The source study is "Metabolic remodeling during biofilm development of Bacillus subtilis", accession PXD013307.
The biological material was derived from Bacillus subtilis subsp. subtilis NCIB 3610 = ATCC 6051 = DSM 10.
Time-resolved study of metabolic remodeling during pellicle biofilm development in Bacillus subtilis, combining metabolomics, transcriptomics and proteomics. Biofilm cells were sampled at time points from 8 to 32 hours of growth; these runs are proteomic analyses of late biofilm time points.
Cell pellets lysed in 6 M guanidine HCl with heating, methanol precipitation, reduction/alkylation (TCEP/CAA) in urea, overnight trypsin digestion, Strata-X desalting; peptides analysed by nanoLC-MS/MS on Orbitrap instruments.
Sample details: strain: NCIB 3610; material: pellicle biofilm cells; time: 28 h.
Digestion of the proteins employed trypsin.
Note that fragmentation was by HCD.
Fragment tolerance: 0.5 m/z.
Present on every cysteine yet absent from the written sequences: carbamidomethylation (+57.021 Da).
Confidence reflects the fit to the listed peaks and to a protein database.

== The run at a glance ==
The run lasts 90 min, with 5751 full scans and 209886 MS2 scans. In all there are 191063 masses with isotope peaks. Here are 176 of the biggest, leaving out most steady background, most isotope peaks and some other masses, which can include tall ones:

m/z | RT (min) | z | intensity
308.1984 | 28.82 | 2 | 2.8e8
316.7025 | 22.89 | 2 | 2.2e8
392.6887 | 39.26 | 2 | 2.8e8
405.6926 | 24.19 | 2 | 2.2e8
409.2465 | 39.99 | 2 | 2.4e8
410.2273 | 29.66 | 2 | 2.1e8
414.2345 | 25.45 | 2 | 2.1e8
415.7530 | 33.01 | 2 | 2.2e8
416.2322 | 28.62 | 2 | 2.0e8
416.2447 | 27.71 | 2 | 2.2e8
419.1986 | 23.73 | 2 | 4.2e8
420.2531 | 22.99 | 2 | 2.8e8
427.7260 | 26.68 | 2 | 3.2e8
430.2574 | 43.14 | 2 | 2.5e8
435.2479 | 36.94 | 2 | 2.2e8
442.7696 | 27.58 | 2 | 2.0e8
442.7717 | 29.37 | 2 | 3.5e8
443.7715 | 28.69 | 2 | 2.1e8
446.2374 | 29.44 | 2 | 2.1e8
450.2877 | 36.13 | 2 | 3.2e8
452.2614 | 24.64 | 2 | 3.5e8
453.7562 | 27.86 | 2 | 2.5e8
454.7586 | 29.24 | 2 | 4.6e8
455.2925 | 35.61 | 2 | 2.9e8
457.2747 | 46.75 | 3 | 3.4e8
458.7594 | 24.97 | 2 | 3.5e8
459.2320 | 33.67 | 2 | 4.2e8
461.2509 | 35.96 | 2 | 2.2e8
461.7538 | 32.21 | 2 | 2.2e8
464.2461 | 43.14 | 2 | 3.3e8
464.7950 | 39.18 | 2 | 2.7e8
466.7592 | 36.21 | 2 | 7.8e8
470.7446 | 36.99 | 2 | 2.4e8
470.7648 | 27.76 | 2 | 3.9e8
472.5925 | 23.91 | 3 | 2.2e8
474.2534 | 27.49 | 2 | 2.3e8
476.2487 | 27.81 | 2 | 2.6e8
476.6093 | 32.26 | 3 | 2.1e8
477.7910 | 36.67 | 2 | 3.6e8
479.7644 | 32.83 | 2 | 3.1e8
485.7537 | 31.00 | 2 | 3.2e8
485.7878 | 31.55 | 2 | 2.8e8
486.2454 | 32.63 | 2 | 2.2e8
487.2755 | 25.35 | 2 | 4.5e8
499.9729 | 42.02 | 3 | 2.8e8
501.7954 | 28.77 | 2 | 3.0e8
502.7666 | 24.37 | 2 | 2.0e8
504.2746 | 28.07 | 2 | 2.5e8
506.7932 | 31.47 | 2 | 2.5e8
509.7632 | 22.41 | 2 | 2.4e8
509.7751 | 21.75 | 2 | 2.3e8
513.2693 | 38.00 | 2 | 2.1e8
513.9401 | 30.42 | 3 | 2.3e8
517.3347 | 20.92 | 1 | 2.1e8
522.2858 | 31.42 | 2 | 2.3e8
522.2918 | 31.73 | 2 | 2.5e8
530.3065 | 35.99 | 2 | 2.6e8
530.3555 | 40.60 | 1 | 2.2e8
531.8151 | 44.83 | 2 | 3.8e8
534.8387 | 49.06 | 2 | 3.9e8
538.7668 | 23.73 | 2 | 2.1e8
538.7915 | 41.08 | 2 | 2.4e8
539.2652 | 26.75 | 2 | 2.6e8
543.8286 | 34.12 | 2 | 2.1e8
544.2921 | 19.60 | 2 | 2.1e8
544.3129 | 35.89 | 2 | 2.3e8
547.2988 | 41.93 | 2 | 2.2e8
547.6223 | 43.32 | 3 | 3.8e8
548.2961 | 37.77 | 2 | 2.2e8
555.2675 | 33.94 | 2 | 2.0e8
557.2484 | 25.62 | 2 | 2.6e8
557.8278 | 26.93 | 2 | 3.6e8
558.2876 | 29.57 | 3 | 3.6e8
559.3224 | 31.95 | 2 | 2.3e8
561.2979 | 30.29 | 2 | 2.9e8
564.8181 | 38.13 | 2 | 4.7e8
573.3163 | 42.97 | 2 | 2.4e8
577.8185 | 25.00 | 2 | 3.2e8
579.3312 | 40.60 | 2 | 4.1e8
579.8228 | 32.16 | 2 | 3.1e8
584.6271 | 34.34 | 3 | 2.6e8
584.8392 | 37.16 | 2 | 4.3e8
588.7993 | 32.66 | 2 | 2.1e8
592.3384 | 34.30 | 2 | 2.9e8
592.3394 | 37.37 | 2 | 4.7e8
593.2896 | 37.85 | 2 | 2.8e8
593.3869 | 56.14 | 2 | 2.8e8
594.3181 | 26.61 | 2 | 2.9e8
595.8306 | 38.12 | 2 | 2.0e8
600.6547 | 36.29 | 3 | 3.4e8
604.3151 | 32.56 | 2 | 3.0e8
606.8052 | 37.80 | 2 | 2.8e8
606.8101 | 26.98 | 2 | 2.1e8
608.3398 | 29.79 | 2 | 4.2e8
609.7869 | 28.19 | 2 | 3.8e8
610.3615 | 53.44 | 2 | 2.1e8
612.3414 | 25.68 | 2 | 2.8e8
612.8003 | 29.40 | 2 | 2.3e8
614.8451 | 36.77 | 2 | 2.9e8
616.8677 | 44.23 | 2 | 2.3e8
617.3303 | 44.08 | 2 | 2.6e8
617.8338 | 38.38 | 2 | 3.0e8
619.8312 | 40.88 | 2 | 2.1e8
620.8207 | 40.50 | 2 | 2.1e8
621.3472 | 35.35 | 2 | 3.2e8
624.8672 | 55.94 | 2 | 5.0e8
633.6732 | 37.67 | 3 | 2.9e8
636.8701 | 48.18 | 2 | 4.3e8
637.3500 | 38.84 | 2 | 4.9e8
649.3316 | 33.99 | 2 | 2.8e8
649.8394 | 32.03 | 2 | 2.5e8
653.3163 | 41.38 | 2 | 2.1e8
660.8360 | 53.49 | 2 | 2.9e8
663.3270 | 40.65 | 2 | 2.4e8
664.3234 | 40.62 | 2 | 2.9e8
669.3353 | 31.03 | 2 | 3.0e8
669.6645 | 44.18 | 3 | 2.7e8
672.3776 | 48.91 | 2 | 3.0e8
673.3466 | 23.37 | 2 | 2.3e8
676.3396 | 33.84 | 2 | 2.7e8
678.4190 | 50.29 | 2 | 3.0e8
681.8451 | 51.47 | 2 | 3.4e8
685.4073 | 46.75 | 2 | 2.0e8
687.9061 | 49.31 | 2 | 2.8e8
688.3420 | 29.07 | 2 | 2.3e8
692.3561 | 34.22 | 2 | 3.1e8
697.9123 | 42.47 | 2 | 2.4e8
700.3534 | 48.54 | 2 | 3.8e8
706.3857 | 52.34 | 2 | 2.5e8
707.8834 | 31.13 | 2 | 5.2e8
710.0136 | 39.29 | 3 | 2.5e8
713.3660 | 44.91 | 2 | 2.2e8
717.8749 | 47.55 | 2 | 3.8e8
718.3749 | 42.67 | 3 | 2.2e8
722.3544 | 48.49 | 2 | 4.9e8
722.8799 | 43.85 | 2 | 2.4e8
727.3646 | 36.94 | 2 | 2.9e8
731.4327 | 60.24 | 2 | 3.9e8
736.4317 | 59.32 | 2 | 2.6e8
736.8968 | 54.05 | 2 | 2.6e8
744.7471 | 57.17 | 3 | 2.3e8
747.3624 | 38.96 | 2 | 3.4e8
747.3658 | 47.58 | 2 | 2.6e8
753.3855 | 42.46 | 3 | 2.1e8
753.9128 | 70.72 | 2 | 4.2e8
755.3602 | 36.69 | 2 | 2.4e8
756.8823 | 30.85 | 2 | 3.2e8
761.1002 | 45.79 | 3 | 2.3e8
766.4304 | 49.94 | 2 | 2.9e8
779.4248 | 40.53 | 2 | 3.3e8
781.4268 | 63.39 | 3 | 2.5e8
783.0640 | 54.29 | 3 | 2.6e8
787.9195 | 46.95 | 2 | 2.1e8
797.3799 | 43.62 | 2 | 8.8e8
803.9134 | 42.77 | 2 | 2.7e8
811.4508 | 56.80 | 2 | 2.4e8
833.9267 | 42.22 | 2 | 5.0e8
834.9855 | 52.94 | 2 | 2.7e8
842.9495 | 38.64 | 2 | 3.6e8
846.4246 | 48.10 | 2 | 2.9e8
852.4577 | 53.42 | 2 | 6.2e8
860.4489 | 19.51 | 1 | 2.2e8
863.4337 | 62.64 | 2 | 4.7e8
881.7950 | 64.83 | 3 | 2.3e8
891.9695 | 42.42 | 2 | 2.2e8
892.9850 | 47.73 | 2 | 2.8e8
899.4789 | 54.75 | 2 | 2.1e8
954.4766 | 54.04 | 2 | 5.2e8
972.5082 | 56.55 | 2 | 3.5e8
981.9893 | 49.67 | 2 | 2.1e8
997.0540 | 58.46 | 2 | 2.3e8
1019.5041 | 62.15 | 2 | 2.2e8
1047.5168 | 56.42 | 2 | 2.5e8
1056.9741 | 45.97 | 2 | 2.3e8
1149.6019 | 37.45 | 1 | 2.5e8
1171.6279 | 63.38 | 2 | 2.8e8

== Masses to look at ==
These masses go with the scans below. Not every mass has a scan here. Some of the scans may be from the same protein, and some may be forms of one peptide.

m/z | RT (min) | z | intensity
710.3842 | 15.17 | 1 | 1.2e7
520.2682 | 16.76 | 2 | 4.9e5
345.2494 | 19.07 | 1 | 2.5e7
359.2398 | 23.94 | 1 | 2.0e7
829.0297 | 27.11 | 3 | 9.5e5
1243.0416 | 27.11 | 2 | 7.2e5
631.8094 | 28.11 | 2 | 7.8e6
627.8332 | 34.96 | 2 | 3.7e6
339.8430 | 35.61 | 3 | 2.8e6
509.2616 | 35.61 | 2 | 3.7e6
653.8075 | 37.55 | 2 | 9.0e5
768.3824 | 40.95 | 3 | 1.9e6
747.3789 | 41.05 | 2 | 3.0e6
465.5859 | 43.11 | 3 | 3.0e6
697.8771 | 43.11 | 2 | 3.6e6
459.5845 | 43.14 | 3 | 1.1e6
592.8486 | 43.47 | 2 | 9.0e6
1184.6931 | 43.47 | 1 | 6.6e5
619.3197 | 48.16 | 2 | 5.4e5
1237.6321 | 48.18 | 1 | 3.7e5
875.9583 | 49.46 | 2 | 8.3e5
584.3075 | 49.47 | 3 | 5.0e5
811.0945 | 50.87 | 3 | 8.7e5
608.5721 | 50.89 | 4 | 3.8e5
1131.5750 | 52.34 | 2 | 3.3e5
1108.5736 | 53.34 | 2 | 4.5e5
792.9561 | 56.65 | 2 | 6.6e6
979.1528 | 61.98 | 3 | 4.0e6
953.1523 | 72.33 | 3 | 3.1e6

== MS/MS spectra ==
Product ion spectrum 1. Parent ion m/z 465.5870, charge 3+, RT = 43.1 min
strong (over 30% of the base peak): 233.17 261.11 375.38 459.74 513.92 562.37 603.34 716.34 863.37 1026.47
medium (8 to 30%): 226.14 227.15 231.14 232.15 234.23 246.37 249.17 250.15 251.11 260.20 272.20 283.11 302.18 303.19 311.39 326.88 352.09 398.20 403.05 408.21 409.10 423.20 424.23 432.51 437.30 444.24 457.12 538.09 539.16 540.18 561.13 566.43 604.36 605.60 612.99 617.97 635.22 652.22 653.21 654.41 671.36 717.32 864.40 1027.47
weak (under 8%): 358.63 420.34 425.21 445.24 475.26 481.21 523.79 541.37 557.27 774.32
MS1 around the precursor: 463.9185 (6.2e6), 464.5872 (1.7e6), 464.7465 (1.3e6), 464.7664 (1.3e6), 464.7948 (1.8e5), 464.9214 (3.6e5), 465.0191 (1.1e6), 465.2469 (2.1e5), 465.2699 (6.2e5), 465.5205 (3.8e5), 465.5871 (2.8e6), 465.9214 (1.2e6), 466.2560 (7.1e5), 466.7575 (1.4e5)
What each peak is:
| m/z | ion |
|---|---|
| 303.19 | y3 +GVK |
| 603.34 | y5 +HY |
| 302.18 | y5 2+ |
| 716.34 | y6 +L |
| 358.63 | y6 2+ |
| 863.37 | y7 +F |
| 432.51 | y7 2+ |
| 1026.47 | y8 +Y |
| 513.92 | y8 2+ |
| 562.37 | y9 2+ +P |
| 375.38 | y9 3+ |
| 612.99 | y10 2+ +T |
| 272.20 | b3 +GLT |
| 774.32 | b7-H2O |
| 566.43 | b10-H2O 2+ |
| 459.74 | p-H2O 3+ |
| 604.36 | y5 M+1 |
| 717.32 | y6 M+1 |
| 864.40 | y7 M+1 |
| 1027.47 | y8 M+1 |
Likeliest peptide: GLTPYFLHYGVK
Est. probability: 99%
Protein: ESX secretion system protein YukC (yukC, P71070)

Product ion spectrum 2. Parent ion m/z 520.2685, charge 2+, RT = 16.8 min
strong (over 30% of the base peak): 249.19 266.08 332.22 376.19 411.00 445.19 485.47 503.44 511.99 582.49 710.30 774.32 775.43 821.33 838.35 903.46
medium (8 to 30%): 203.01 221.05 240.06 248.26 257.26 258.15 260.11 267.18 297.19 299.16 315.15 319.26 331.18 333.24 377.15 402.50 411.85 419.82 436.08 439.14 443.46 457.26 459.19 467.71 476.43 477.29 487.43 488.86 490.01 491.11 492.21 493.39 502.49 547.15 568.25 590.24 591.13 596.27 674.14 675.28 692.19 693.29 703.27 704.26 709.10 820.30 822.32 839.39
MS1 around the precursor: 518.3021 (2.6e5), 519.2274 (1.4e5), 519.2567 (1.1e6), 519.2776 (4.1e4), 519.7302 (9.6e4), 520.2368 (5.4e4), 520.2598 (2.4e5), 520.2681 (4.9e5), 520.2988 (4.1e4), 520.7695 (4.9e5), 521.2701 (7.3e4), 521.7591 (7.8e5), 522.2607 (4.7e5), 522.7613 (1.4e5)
What each peak is:
| m/z | ion |
|---|---|
| 376.19 | y3 +SNR |
| 491.11 | y4 +D |
| 590.24 | y5 +V |
| 703.27 | y6 +I |
| 774.32 | y7 +A |
| 266.08 | b2 +HQ |
| 319.26 | b3-H2O |
Likeliest peptide: HQAIVDSNR
Est. probability: 98%
Protein: ESX secretion system protein YukC (yukC, P71070)

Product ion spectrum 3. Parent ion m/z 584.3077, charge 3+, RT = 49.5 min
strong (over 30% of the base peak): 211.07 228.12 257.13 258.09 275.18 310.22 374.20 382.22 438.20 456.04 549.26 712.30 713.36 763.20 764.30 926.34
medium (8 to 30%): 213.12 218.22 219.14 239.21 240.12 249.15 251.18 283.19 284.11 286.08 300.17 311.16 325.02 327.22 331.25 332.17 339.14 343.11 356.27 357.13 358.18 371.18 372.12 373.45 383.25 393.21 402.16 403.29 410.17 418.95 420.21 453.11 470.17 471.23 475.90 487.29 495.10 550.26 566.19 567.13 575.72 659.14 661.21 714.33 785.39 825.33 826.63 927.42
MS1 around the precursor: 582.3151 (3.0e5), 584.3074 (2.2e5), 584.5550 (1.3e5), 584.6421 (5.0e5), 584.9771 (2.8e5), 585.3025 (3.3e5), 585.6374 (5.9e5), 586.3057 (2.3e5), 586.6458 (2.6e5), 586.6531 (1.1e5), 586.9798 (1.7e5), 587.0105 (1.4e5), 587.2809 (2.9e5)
What each peak is:
| m/z | ion |
|---|---|
| 331.25 | y3 +LAK |
| 402.16 | y4 +A |
| 549.26 | y5 +F |
| 275.18 | y5 2+ |
| 712.30 | y6 +Y |
| 825.33 | y7 +I |
| 371.18 | b3 +KLE |
| 763.20 | b6 +YND |
| 382.22 | b6 2+ |
| 926.34 | b7 +Y |
| 343.11 | a3 |
| 550.26 | y5 M+1 |
| 713.36 | y6 M+1 |
| 764.30 | b6 M+1 |
| 927.42 | b7 M+1 |
Likeliest peptide: KLEYNDYIYFALAK
Est. probability: 99%
Protein: ESX secretion system protein YukC (yukC, P71070)

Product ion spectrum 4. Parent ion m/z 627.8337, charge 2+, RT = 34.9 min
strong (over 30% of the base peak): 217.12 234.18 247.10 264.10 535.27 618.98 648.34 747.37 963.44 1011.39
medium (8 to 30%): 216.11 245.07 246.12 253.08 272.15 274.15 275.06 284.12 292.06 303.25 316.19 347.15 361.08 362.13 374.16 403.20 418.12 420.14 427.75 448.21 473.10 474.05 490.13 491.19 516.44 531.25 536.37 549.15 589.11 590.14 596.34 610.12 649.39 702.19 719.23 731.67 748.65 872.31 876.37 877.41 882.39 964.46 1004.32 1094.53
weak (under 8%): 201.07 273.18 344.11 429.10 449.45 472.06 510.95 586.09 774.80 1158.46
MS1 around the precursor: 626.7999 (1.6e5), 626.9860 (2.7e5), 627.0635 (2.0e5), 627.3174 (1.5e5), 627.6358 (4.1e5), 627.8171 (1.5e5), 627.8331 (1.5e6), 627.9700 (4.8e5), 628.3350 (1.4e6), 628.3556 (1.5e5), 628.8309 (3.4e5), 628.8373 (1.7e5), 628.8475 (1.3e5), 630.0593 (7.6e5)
What each peak is:
| m/z | ion |
|---|---|
| 234.18 | y2 +SK |
| 347.15 | y3 +L |
| 448.21 | y4 +T |
| 535.27 | y5 +S |
| 648.34 | y6 +I |
| 747.37 | y7 +V |
| 374.16 | y7 2+ |
| 876.37 | y8 +E |
| 963.44 | y9 +S |
| 292.06 | b2 +QY |
| 216.11 | y2-H2O |
| 274.15 | b2-H2O |
| 361.08 | b3-H2O |
| 362.13 | b3-NH3 |
| 490.13 | b4-H2O |
| 491.19 | b4-NH3 |
| 589.11 | b5-H2O |
| 702.19 | b6-H2O |
| 264.10 | a2 |
| 618.98 | p-H2O 2+ |
| 536.37 | y5 M+1 |
| 649.39 | y6 M+1 |
| 877.41 | y8 M+1 |
| 964.46 | y9 M+1 |
Likeliest peptide: QYSEVISTLSK
Est. probability: 99%
Protein: ESX secretion system protein YukC (yukC, P71070)

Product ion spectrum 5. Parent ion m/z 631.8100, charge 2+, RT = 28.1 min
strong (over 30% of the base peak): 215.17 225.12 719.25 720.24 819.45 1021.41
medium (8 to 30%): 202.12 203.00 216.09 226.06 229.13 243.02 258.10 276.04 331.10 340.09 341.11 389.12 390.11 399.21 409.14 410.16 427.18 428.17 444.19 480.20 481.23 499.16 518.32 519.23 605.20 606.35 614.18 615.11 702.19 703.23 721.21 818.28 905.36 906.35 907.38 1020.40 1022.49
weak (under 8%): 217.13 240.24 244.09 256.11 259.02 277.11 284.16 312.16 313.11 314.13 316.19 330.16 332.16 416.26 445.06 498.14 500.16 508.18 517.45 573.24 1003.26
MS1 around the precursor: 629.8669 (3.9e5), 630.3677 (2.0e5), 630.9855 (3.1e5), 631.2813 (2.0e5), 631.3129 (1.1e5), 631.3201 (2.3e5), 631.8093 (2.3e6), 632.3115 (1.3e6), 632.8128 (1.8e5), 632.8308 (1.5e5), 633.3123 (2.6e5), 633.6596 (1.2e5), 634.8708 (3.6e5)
What each peak is:
| m/z | ion |
|---|---|
| 276.04 | y2 +EK |
| 389.12 | y3 +L |
| 518.32 | y4 +E |
| 605.20 | y5 +S |
| 719.25 | y6 +N |
| 818.28 | y7 +V |
| 905.36 | y8 +S |
| 1020.40 | y9 +D |
| 243.02 | b2 +EL |
| 445.06 | b4 +DS |
| 702.19 | y6-NH3 |
| 1003.26 | y9-NH3 |
| 225.12 | b2-H2O |
| 340.09 | b3-H2O |
| 427.18 | b4-H2O |
| 215.17 | a2 |
| 330.16 | a3 |
| 428.17 | b4-H2O M+1 |
Likeliest peptide: ELDSVNSELEK
Est. probability: 99%
Protein: ESX secretion system protein YukC (yukC, P71070)

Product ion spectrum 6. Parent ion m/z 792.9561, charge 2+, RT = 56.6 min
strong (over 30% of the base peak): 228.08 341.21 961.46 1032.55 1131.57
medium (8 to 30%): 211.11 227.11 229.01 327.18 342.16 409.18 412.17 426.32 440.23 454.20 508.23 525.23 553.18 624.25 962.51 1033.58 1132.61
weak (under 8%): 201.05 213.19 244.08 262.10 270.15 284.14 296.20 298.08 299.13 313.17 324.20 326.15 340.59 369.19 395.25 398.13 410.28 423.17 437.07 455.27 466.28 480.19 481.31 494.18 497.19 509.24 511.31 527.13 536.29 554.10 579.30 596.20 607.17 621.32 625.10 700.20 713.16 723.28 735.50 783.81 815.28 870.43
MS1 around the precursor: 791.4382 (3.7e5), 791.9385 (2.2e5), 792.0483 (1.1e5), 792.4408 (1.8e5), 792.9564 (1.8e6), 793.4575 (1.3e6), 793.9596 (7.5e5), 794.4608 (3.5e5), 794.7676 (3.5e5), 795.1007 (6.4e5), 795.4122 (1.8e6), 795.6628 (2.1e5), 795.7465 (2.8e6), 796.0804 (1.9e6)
What each peak is:
| m/z | ion |
|---|---|
| 262.10 | y2 +DK |
| 409.18 | y3 +F |
| 508.23 | y4 +V |
| 621.32 | y5 +I |
| 735.50 | y6 +N |
| 961.46 | y8 +PE |
| 481.31 | y8 2+ |
| 1032.55 | y9 +A |
| 1131.57 | y10 +V |
| 228.08 | b2 +LN |
| 341.21 | b3 +L |
| 454.20 | b4 +I |
| 553.18 | b5 +V |
| 624.25 | b6 +A |
| 244.08 | y2-H2O |
| 211.11 | b2-NH3 |
| 324.20 | b3-NH3 |
| 536.29 | b5-NH3 |
| 313.17 | a3 |
| 426.32 | a4 |
| 525.23 | a5 |
| 410.28 | y3 M+1 |
| 455.27 | b4 M+1 |
| 509.24 | y4 M+1 |
| 554.10 | b5 M+1 |
| 625.10 | b6 M+1 |
| 962.51 | y8 M+1 |
| 1033.58 | y9 M+1 |
| 1132.61 | y10 M+1 |
Likeliest peptide: LNLIVAPENIVFDK
Est. probability: 99%
Protein: ESX secretion system protein YukC (yukC, P71070)

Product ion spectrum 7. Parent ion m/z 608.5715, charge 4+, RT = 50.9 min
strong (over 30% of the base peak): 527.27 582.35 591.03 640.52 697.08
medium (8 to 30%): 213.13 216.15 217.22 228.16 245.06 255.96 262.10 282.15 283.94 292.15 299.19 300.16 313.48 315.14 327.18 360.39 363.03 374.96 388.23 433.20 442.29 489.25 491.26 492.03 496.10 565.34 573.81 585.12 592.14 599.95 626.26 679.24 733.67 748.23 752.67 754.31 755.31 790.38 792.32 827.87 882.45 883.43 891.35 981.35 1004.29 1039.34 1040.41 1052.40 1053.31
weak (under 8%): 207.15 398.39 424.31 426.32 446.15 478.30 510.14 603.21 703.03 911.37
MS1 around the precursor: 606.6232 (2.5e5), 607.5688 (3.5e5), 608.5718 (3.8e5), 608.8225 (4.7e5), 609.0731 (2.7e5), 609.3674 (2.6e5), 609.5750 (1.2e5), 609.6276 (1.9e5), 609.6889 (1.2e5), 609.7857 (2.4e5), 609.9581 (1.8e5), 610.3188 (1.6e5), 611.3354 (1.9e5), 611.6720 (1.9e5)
What each peak is:
| m/z | ion |
|---|---|
| 262.10 | y2 +SR |
| 489.25 | y4 +NL |
| 626.26 | y5 +H |
| 754.31 | y6 +Q |
| 882.45 | y7 +Q |
| 981.35 | y8 +V |
| 491.26 | y8 2+ |
| 1052.40 | y9 +A |
| 527.27 | y9 2+ |
| 591.03 | y10 2+ +Q |
| 640.52 | y11 2+ +V |
| 697.08 | y12 2+ +L |
| 216.15 | b2 +SK |
| 748.23 | b6 |
| 911.37 | b7 +Y |
| 1039.34 | b8 +Q |
| 245.06 | y2-NH3 or y4 2+ |
| 755.31 | y6 M+1 |
Likeliest peptide: SKWQFAYQLVQAVQQHNLSR
Est. probability: 99%
Protein: ESX secretion system protein YukC (yukC, P71070)

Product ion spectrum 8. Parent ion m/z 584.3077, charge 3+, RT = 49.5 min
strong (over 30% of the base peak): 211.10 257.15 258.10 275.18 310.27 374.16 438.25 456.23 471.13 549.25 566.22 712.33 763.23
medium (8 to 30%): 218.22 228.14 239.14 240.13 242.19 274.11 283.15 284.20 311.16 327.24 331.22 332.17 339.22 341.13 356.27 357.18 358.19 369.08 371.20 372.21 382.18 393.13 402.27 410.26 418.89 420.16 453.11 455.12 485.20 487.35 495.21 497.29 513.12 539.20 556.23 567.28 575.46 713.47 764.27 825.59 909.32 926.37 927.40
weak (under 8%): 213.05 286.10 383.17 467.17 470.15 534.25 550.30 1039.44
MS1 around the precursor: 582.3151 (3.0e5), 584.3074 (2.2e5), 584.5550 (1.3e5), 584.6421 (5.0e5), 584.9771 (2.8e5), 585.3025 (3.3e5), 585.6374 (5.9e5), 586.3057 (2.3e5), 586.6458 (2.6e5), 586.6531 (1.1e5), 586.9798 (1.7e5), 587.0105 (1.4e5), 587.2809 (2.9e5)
The same precursor as scan 3 and at about the same time. Shared peaks include that scan's b6, b6 2+, b7, y3, y4, y5, y5 2+ and y6.
What each peak is:
| m/z | ion |
|---|---|
| 218.22 | y2 +AK |
| 331.22 | y3 +L |
| 402.27 | y4 +A |
| 549.25 | y5 +F |
| 275.18 | y5 2+ |
| 712.33 | y6 +Y |
| 495.21 | y8 2+ +YI |
| 242.19 | b2 +KL |
| 371.20 | b3 +E |
| 534.25 | b4 +Y |
| 763.23 | b6 +ND |
| 382.18 | b6 2+ |
| 926.37 | b7 +Y |
| 1039.44 | b8 +I |
| 550.30 | y5 M+1 |
| 713.47 | y6 M+1 |
| 764.27 | b6 M+1 |
| 927.40 | b7 M+1 |
Likeliest peptide: KLEYNDYIYFALAK
Est. probability: 99%
Protein: ESX secretion system protein YukC (yukC, P71070)

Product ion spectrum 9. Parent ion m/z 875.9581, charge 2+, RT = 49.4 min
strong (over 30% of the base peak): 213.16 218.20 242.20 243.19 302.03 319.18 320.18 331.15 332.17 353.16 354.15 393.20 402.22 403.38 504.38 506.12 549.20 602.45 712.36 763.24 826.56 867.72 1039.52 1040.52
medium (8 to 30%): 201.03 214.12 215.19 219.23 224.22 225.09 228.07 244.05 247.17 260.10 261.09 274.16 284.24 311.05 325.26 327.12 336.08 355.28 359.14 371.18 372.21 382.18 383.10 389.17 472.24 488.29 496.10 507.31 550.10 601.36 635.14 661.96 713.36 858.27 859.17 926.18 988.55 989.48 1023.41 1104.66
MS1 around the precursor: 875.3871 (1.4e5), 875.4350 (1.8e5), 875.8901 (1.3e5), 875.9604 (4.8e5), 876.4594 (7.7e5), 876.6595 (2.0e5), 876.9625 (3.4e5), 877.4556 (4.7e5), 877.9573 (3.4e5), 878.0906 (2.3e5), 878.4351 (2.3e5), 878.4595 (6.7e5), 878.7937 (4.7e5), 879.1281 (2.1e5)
Same neutral mass as scan 3, in a different charge state and at about the same time. Recurring here: that scan's b3, b6, y3, y4, y5 and y6.
What each peak is:
| m/z | ion |
|---|---|
| 218.20 | y2 +AK |
| 331.15 | y3 +L |
| 402.22 | y4 +A |
| 549.20 | y5 +F |
| 712.36 | y6 +Y |
| 988.55 | y8 +YI |
| 242.20 | b2 +KL |
| 371.18 | b3 +E |
| 763.24 | b6 +YND |
| 1039.52 | b8 +YI |
| 201.03 | y2-NH3 |
| 224.22 | b2-H2O |
| 225.09 | b2-NH3 |
| 353.16 | b3-H2O |
| 354.15 | b3-NH3 |
| 867.72 | p-NH3 2+ |
| 713.36 | y6 M+1 |
| 989.48 | y8 M+1 |
Likeliest peptide: KLEYNDYIYFALAK
Est. probability: 99%
Protein: ESX secretion system protein YukC (yukC, P71070)

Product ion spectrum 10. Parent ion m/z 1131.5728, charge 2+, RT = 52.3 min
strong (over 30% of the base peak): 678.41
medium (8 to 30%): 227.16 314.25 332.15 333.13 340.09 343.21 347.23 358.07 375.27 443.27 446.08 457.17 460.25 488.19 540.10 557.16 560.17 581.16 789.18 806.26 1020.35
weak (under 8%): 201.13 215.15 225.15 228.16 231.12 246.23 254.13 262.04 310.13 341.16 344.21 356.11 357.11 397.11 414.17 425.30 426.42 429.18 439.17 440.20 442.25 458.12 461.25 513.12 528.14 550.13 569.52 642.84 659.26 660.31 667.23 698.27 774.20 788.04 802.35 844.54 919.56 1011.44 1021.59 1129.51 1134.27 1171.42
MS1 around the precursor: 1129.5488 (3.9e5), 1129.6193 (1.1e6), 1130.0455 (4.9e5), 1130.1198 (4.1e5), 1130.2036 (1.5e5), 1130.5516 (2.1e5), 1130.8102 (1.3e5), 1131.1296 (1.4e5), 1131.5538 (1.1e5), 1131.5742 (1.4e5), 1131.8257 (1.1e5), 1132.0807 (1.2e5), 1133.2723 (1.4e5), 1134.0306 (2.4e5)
What each peak is:
| m/z | ion |
|---|---|
| 310.13 | y2 +YK |
| 397.11 | y3 +S |
| 581.16 | y5 +PS |
| 678.41 | y6 +P |
| 806.26 | y7 +Q |
| 1020.35 | y9 +TI |
| 358.07 | b3 +EID |
| 457.17 | b4 +V |
| 1129.51 | b10 |
| 225.15 | b2-H2O |
| 340.09 | b3-H2O |
| 439.17 | b4-H2O |
| 540.10 | b5-H2O |
| 215.15 | a2 |
| 429.18 | a4 |
Likeliest peptide: EIDVTDDEVIITIQPPSSYK
Est. probability: 99%
Protein: ESX secretion system protein YukC (yukC, P71070)

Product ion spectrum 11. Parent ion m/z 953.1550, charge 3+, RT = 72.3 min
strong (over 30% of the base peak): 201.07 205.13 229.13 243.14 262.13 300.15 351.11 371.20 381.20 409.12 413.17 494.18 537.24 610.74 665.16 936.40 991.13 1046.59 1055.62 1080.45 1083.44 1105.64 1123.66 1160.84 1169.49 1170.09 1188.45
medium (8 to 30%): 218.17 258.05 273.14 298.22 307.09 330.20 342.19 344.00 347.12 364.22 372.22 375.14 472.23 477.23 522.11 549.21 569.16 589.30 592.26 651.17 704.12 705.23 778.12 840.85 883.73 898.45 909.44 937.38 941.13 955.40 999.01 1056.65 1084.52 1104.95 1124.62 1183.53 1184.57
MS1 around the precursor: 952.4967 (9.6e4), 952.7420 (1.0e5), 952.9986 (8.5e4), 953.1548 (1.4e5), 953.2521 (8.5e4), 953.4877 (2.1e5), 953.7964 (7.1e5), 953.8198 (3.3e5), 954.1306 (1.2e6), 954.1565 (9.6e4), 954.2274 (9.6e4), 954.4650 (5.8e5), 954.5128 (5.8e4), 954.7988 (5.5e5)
What each peak is:
| m/z | ion |
|---|---|
| 218.17 | y2 +AK |
| 347.12 | y3 +E |
| 589.30 | y5 +EL |
| 704.12 | y6 +D |
| 1055.62 | y9 +THI |
| 1183.53 | y10 +Q |
| 592.26 | y10 2+ |
| 705.23 | y12 2+ +LI |
| 298.22 | b3 +AIL |
| 413.17 | b4 +D |
| 330.20 | y3-NH3 |
| 1056.65 | y9 M+1 |
| 1184.57 | y10 M+1 |
Likeliest peptide: AILDAESYDDLLELIQTHIDELEAK
Est. probability: 90%
Protein: ESX secretion system protein YukC (yukC, P71070)

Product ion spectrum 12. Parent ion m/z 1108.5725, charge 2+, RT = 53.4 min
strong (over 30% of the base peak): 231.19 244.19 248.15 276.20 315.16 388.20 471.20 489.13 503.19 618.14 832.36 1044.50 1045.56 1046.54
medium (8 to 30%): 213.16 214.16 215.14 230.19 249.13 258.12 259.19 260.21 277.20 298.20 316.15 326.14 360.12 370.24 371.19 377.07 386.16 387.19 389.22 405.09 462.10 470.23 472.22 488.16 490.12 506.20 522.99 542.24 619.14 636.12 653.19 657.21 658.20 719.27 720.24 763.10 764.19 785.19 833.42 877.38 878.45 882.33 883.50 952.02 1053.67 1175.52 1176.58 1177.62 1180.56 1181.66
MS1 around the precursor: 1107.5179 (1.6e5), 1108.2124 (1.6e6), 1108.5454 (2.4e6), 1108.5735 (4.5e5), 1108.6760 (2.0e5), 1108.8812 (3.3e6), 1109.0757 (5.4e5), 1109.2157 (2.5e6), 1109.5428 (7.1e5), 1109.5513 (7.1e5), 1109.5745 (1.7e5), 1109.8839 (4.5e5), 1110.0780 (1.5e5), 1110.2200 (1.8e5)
What each peak is:
| m/z | ion |
|---|---|
| 489.13 | y4 |
| 882.33 | y7 +QQH |
| 1180.56 | y10 +QAV |
| 315.16 | b2 +WQ |
| 462.10 | b3 +F |
| 298.20 | b2-NH3 |
Likeliest peptide: WQFAYQLVQAVQQHNLSR
Est. probability: 90%
Protein: ESX secretion system protein YukC (yukC, P71070)

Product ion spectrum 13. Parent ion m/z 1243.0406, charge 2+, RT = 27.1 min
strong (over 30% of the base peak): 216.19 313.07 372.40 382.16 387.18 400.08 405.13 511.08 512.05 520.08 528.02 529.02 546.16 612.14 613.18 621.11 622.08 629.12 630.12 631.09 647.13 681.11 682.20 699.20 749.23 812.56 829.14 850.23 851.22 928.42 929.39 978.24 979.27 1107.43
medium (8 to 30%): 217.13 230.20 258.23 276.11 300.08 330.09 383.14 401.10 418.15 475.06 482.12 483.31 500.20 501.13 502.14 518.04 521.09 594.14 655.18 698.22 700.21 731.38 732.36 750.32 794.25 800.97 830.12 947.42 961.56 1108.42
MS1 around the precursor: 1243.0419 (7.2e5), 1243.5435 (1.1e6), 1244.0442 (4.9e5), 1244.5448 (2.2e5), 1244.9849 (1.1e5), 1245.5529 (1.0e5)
What each peak is:
| m/z | ion |
|---|---|
| 276.11 | y2 +EK |
| 405.13 | y3 +E |
| 520.08 | y4 +D |
| 621.11 | y5 +T |
| 749.23 | y6 +Q |
| 850.23 | y7 +T |
| 978.24 | y8 +Q |
| 1107.43 | y9 +E |
| 216.19 | b2 +QS |
| 330.09 | b3 +N |
| 546.16 | b5 +SE |
| 647.13 | b6 +T |
| 313.07 | b3-NH3 |
| 400.08 | b4-NH3 |
| 528.02 | b5-H2O |
| 529.02 | b5-NH3 |
| 629.12 | b6-H2O |
| 630.12 | b6-NH3 |
| 928.42 | b9-H2O |
| 929.39 | b9-NH3 |
| 518.04 | a5 |
| 401.10 | b4-NH3 M+1 |
| 521.09 | y4 M+1 |
| 622.08 | y5 M+1 |
| 631.09 | b6-NH3 M+1 |
| 750.32 | y6 M+1 |
| 851.22 | y7 M+1 |
| 1108.42 | y9 M+1 |
Likeliest peptide: QSNSETSLVDTSEEQTQTDEEK
Est. probability: 99%
Protein: ESX secretion system protein YukC (yukC, P71070)

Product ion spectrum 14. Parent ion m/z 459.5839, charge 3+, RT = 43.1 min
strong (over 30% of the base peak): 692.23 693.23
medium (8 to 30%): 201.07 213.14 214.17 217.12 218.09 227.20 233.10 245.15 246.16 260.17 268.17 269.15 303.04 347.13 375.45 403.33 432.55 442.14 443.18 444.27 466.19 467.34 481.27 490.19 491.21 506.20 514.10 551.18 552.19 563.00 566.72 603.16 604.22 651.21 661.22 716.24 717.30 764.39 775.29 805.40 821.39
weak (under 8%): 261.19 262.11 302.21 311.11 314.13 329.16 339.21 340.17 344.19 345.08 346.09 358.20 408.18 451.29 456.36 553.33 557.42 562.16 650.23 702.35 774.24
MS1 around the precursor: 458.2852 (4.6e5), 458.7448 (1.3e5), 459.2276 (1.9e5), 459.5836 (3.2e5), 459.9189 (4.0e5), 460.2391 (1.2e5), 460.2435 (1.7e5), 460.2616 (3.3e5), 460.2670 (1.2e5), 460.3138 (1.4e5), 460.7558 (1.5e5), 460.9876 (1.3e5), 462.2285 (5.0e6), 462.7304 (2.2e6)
Relative to scan 1, this peptide measures about 18.01 Da lighter. Recurring here: scan 1's y3, y5, y5 2+, y6 and y9 2+.
What each peak is:
| m/z | ion |
|---|---|
| 246.16 | y2 +VK |
| 303.04 | y3 +G |
| 466.19 | y4 +Y |
| 603.16 | y5 +H |
| 302.21 | y5 2+ |
| 716.24 | y6 +L |
| 562.16 | y9 2+ +PYF |
| 514.10 | b5 |
| 661.22 | b6 +F |
| 774.24 | b7 +L |
| 456.36 | b8 2+ +H |
Likeliest peptide: GLT(-h2o)PYFLHYGVK
Est. probability: 80%
Protein: ESX secretion system protein YukC (yukC, P71070), if the peptide is right

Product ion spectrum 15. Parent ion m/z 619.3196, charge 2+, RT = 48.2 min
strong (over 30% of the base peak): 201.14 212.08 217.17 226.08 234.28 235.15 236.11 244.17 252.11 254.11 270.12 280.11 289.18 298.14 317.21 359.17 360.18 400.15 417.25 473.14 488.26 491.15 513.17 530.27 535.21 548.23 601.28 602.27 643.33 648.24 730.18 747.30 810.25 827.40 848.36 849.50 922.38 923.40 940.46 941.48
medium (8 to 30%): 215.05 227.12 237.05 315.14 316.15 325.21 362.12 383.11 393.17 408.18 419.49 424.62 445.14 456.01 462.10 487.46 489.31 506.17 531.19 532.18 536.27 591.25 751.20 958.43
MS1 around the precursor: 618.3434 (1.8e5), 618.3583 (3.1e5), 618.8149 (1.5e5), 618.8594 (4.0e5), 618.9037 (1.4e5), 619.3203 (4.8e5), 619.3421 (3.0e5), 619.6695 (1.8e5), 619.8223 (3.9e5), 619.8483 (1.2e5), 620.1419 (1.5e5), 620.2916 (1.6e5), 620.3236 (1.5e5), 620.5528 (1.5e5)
Against scan 4, this peptide measures about 17.03 Da lighter. The peaks in common include scan 4's y2, y5, y6 and y7.
What each peak is:
| m/z | ion |
|---|---|
| 234.28 | y2 +SK |
| 535.21 | y5 +STL |
| 648.24 | y6 +I |
| 747.30 | y7 +V |
| 362.12 | b3 +(pyro)-QYS |
| 491.15 | b4 +E |
| 536.27 | y5 M+1 |
Likeliest peptide: (pyro)-QYSEVISTLSK
Est. probability: 95%
Protein: ESX secretion system protein YukC (yukC, P71070)

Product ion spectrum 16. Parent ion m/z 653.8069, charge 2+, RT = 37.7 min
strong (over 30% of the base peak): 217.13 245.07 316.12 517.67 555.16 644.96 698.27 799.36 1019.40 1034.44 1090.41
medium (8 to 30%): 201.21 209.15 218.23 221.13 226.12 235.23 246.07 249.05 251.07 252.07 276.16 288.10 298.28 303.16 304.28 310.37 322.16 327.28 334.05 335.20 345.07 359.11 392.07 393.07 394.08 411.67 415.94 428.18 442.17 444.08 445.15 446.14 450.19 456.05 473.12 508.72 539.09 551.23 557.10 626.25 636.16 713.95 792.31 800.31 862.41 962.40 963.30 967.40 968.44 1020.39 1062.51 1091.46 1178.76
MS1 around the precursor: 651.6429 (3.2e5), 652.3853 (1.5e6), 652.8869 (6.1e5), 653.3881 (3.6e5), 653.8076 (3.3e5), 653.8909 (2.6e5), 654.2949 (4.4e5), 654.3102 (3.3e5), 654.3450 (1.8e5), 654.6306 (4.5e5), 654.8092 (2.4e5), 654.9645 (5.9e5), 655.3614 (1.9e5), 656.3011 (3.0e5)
What each peak is:
| m/z | ion |
|---|---|
| 303.16 | y2 +QR |
| 450.19 | y3 +F |
| 551.23 | y4 +T |
| 698.27 | y5 +F |
| 799.36 | y6 +T |
| 962.40 | y7 +Y |
| 1019.40 | y8 +G |
| 1090.41 | y9 +A |
| 217.13 | b2 +TD |
| 288.10 | b3 +A |
| 345.07 | b4 +G |
| 644.96 | p-H2O 2+ |
| 800.31 | y6 M+1 |
| 1020.39 | y8 M+1 |
| 1091.46 | y9 M+1 |
Likeliest peptide: TDAGYTFTFQR
Est. probability: 99%
Protein: ESX secretion system protein YukC (yukC, P71070)

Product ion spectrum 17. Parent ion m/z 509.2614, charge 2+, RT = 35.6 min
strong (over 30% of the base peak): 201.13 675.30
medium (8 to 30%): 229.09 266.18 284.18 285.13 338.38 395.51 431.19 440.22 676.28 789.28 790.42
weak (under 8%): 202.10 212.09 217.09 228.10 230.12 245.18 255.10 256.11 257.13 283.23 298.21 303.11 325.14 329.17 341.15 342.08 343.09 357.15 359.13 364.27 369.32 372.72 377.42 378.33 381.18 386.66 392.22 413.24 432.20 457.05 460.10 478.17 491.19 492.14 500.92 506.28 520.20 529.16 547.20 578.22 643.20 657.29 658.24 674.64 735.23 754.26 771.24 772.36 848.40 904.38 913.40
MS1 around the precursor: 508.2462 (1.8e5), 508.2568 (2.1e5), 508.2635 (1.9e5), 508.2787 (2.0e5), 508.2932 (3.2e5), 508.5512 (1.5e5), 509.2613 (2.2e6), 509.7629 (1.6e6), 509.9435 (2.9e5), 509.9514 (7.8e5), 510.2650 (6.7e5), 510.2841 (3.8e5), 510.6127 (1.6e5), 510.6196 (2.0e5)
What each peak is:
| m/z | ion |
|---|---|
| 284.18 | y2 +HK |
| 431.19 | y3 +F |
| 578.22 | y4 +F |
| 675.30 | y5 +P |
| 338.38 | y5 2+ |
| 789.28 | y6 +N |
| 395.51 | y6 2+ |
| 229.09 | b2 +DI |
| 343.09 | b3 +N |
| 440.22 | b4 +P |
| 266.18 | y2-H2O |
| 413.24 | y3-H2O |
| 657.29 | y5-H2O |
| 772.36 | y6-NH3 |
| 325.14 | b3-H2O |
| 201.13 | a2 |
| 432.20 | y3 M+1 |
| 676.28 | y5 M+1 |
| 790.42 | y6 M+1 |
Likeliest peptide: DINPFFHK
Est. probability: 99%
Protein: ESX secretion system protein YukC (yukC, P71070)

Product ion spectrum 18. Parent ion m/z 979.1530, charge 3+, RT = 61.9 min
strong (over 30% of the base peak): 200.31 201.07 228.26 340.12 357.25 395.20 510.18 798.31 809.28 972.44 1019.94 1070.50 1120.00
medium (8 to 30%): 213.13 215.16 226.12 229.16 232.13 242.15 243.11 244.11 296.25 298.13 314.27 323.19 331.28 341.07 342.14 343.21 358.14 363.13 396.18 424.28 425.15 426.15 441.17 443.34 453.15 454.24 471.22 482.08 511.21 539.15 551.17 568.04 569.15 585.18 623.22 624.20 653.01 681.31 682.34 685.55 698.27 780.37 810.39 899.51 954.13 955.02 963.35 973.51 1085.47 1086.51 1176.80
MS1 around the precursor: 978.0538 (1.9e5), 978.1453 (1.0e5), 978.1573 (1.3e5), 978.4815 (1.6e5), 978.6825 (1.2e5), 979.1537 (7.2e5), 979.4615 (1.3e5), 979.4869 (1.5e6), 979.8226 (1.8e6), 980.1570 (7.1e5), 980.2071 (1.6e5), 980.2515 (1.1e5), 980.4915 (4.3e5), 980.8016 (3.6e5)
What each peak is:
| m/z | ion |
|---|---|
| 232.13 | y2 +GR |
| 395.20 | y3 +Y |
| 510.18 | y4 +D |
| 623.22 | y5 +I |
| 809.28 | y6 +W |
| 972.44 | y7 +Y |
| 1085.47 | y8 +L |
| 685.55 | y10 2+ +HF |
| 798.31 | y12 2+ +PQ |
| 963.35 | y15 2+ +QSD |
| 1019.94 | y16 2+ +L |
| 1070.50 | y17 2+ +T |
| 1120.00 | y18 2+ +V |
| 228.26 | b2 +NI |
| 357.25 | b3 +E |
| 471.22 | b4 +N |
| 585.18 | b5 +N |
| 698.27 | b6 +L |
| 215.16 | y2-NH3 |
| 340.12 | b3-NH3 |
| 453.15 | b4-H2O |
| 454.24 | b4-NH3 |
| 681.31 | b6-NH3 |
| 780.37 | b7-NH3 |
| 200.31 | a2 |
| 396.18 | y3 M+1 |
| 511.21 | y4 M+1 |
| 682.34 | b6-NH3 M+1 |
| 810.39 | y6 M+1 |
| 973.51 | y7 M+1 |
| 1086.51 | y8 M+1 |
Likeliest peptide: NIENNLVTLQSDPQHFLYWIDYGR
Est. probability: 99%
Protein: ESX secretion system protein YukC (yukC, P71070)

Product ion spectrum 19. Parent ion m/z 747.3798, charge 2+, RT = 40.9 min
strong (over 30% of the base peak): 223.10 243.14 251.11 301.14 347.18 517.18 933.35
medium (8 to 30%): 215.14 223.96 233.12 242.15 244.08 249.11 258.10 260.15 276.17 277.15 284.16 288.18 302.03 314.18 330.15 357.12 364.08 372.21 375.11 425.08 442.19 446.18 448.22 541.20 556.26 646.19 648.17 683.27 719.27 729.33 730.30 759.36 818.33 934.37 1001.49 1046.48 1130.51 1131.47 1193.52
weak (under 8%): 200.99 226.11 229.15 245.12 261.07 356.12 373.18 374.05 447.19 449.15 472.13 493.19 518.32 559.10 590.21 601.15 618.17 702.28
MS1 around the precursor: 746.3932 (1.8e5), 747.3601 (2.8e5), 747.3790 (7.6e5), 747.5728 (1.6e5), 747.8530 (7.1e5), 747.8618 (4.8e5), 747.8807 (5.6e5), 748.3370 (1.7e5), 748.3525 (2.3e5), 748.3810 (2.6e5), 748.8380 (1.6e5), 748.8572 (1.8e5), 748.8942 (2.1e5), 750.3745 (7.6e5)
What each peak is:
| m/z | ion |
|---|---|
| 276.17 | y2 +EK |
| 347.18 | y3 +A |
| 446.18 | y4 +V |
| 517.18 | y5 +A |
| 646.19 | y6 +E |
| 759.36 | y7 +L |
| 1001.49 | y9 +NQ |
| 1130.51 | y10 +E |
| 251.11 | b2 +SY |
| 364.08 | b3 +L |
| 493.19 | b4 +E |
| 258.10 | y2-H2O |
| 330.15 | y3-NH3 |
| 233.12 | b2-H2O |
| 590.21 | b5-NH3 |
| 223.10 | a2 |
| 447.19 | y4 M+1 |
| 518.32 | y5 M+1 |
| 1131.47 | y10 M+1 |
Likeliest peptide: SYLENQLEAVAEK
Est. probability: 99%
Protein: ESX secretion system protein YukC (yukC, P71070)

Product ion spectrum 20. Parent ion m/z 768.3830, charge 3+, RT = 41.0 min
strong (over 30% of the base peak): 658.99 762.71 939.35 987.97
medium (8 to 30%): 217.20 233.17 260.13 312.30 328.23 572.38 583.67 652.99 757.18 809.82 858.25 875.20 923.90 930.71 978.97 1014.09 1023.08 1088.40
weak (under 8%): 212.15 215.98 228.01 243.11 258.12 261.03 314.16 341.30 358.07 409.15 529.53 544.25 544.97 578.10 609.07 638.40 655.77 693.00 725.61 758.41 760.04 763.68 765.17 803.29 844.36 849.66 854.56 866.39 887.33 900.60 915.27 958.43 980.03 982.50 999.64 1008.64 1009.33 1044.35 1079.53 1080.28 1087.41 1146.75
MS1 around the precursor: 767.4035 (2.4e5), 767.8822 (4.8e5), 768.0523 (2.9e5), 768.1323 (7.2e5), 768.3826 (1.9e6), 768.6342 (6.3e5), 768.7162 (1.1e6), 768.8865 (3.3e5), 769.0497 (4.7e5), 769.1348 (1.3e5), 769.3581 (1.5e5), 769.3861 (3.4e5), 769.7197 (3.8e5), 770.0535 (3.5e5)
What each peak is:
| m/z | ion |
|---|---|
| 260.13 | y2 +LK |
| 958.43 | y7 |
| 939.35 | y14 2+ |
| 987.97 | y15 2+ +P |
| 658.99 | y15 3+ |
| 217.20 | b2 +ES |
| 243.11 | y2-NH3 |
| 409.15 | b4-H2O |
| 978.97 | y15-NH3 2+ or y15-H2O 2+ |
| 762.71 | p-H2O 3+ |
Likeliest peptide: ESIPPYERDEERVWQELK
Est. probability: 90%
Protein: ESX secretion system protein YukC (yukC, P71070)

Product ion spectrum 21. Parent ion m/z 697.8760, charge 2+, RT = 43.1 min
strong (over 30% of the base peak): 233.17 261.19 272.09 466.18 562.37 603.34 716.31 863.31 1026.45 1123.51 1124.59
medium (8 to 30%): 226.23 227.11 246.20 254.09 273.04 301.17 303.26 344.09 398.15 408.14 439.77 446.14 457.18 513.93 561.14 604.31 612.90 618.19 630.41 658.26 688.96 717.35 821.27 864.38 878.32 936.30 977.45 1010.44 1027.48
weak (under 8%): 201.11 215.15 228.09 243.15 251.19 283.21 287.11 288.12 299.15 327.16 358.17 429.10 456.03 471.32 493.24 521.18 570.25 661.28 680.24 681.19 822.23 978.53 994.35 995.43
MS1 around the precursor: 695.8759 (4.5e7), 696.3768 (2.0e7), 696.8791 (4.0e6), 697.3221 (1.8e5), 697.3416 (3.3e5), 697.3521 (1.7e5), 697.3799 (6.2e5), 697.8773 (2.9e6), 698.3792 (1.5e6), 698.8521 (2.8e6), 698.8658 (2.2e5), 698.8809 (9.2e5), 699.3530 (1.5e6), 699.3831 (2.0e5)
Same neutral mass as scan 1, at another charge and at about the same time. Shared peaks include scan 1's y3, y5, y6, y7, y8, y8 2+, y9 2+ and y10 2+.
What each peak is:
| m/z | ion |
|---|---|
| 246.20 | y2 +VK |
| 303.26 | y3 +G |
| 466.18 | y4 +Y |
| 603.34 | y5 +H |
| 716.31 | y6 +L |
| 863.31 | y7 +F |
| 1026.45 | y8 +Y |
| 513.93 | y8 2+ |
| 1123.51 | y9 +P |
| 562.37 | y9 2+ |
| 612.90 | y10 2+ +T |
| 272.09 | b3 +GLT |
| 254.09 | b3-H2O |
| 661.28 | b6-H2O |
| 688.96 | p-H2O 2+ |
| 604.31 | y5 M+1 |
| 717.35 | y6 M+1 |
| 864.38 | y7 M+1 |
| 1027.48 | y8 M+1 |
| 1124.59 | y9 M+1 |
Likeliest peptide: GLTPYFLHYGVK
Est. probability: 99%
Protein: ESX secretion system protein YukC (yukC, P71070)

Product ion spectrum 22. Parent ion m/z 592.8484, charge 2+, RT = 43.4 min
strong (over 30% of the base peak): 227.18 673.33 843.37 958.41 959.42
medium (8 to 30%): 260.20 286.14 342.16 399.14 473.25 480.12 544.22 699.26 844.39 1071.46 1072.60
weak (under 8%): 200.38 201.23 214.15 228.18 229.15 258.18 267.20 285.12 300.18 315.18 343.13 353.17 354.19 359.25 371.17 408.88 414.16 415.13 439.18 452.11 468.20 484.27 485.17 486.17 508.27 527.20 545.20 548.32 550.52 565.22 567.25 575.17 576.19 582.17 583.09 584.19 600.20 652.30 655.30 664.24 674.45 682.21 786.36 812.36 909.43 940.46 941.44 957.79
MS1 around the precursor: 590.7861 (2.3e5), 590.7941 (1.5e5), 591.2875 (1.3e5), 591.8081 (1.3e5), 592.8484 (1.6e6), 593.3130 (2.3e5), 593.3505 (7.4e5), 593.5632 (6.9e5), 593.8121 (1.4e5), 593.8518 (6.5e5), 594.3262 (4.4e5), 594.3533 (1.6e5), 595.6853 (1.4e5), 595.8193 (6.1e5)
What each peak is:
| m/z | ion |
|---|---|
| 260.20 | y2 +IK |
| 359.25 | y3 +V |
| 473.25 | y4 +N |
| 544.22 | y5 +A |
| 673.33 | y6 +E |
| 786.36 | y7 +L |
| 843.37 | y8 +G |
| 958.41 | y9 +D |
| 480.12 | y9 2+ |
| 1071.46 | y10 +L |
| 227.18 | b2 +LL |
| 342.16 | b3 +D |
| 399.14 | b4 +G |
| 655.30 | y6-H2O |
| 940.46 | y9-H2O |
| 371.17 | a4 |
| 484.27 | a5 |
| 545.20 | y5 M+1 |
| 674.45 | y6 M+1 |
| 844.39 | y8 M+1 |
| 959.42 | y9 M+1 |
| 1072.60 | y10 M+1 |
Likeliest peptide: LLDGLEANVIK
Est. probability: 99%
Protein: ESX secretion system protein YukC (yukC, P71070)

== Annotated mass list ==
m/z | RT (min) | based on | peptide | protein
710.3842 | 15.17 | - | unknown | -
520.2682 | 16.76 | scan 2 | HQAIVDSNR | yukC
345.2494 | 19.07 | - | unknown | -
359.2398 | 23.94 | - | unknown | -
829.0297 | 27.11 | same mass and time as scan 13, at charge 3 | QSNSETSLVDTSEEQTQTDEEK | yukC
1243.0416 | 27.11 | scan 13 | QSNSETSLVDTSEEQTQTDEEK | yukC
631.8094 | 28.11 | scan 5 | ELDSVNSELEK | yukC
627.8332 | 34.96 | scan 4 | QYSEVISTLSK | yukC
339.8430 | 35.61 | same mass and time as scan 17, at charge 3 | DINPFFHK | yukC
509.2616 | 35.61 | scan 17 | DINPFFHK | yukC
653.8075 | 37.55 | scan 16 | TDAGYTFTFQR | yukC
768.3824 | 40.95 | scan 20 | ESIPPYERDEERVWQELK | yukC
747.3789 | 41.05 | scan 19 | SYLENQLEAVAEK | yukC
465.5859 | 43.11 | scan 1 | GLTPYFLHYGVK | yukC
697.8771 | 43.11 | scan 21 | GLTPYFLHYGVK | yukC
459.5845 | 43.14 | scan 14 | GLT(-h2o)PYFLHYGVK (uncertain) | yukC, if the peptide is right
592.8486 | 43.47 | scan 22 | LLDGLEANVIK | yukC
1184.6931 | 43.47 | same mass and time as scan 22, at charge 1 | LLDGLEANVIK | yukC
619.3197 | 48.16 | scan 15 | (pyro)-QYSEVISTLSK | yukC
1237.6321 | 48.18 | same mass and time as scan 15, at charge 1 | (pyro)-QYSEVISTLSK | yukC
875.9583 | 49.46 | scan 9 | KLEYNDYIYFALAK | yukC
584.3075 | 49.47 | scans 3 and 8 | KLEYNDYIYFALAK | yukC
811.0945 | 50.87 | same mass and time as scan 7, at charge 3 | SKWQFAYQLVQAVQQHNLSR | yukC
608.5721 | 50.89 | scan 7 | SKWQFAYQLVQAVQQHNLSR | yukC
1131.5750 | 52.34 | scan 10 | EIDVTDDEVIITIQPPSSYK | yukC
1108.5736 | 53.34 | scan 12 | WQFAYQLVQAVQQHNLSR | yukC
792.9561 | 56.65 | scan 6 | LNLIVAPENIVFDK | yukC
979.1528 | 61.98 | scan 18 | NIENNLVTLQSDPQHFLYWIDYGR | yukC
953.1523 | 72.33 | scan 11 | AILDAESYDDLLELIQTHIDELEAK | yukC

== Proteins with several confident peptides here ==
- Scans 1, 2, 3, 4, 5, 6, 7, 8, 9, 10, 11, 12, 13, 15, 16, 17, 18, 19, 20, 21 and 22: 17 peptides of ESX secretion system protein YukC (yukC, P71070). These scans cover residues 7-30, 35-73, 85-148, 179-203, 247-255, 261-271, 302-325, 337-350, 368-378 and 388-409 of its 451 residues. Scan 14 may belong here too.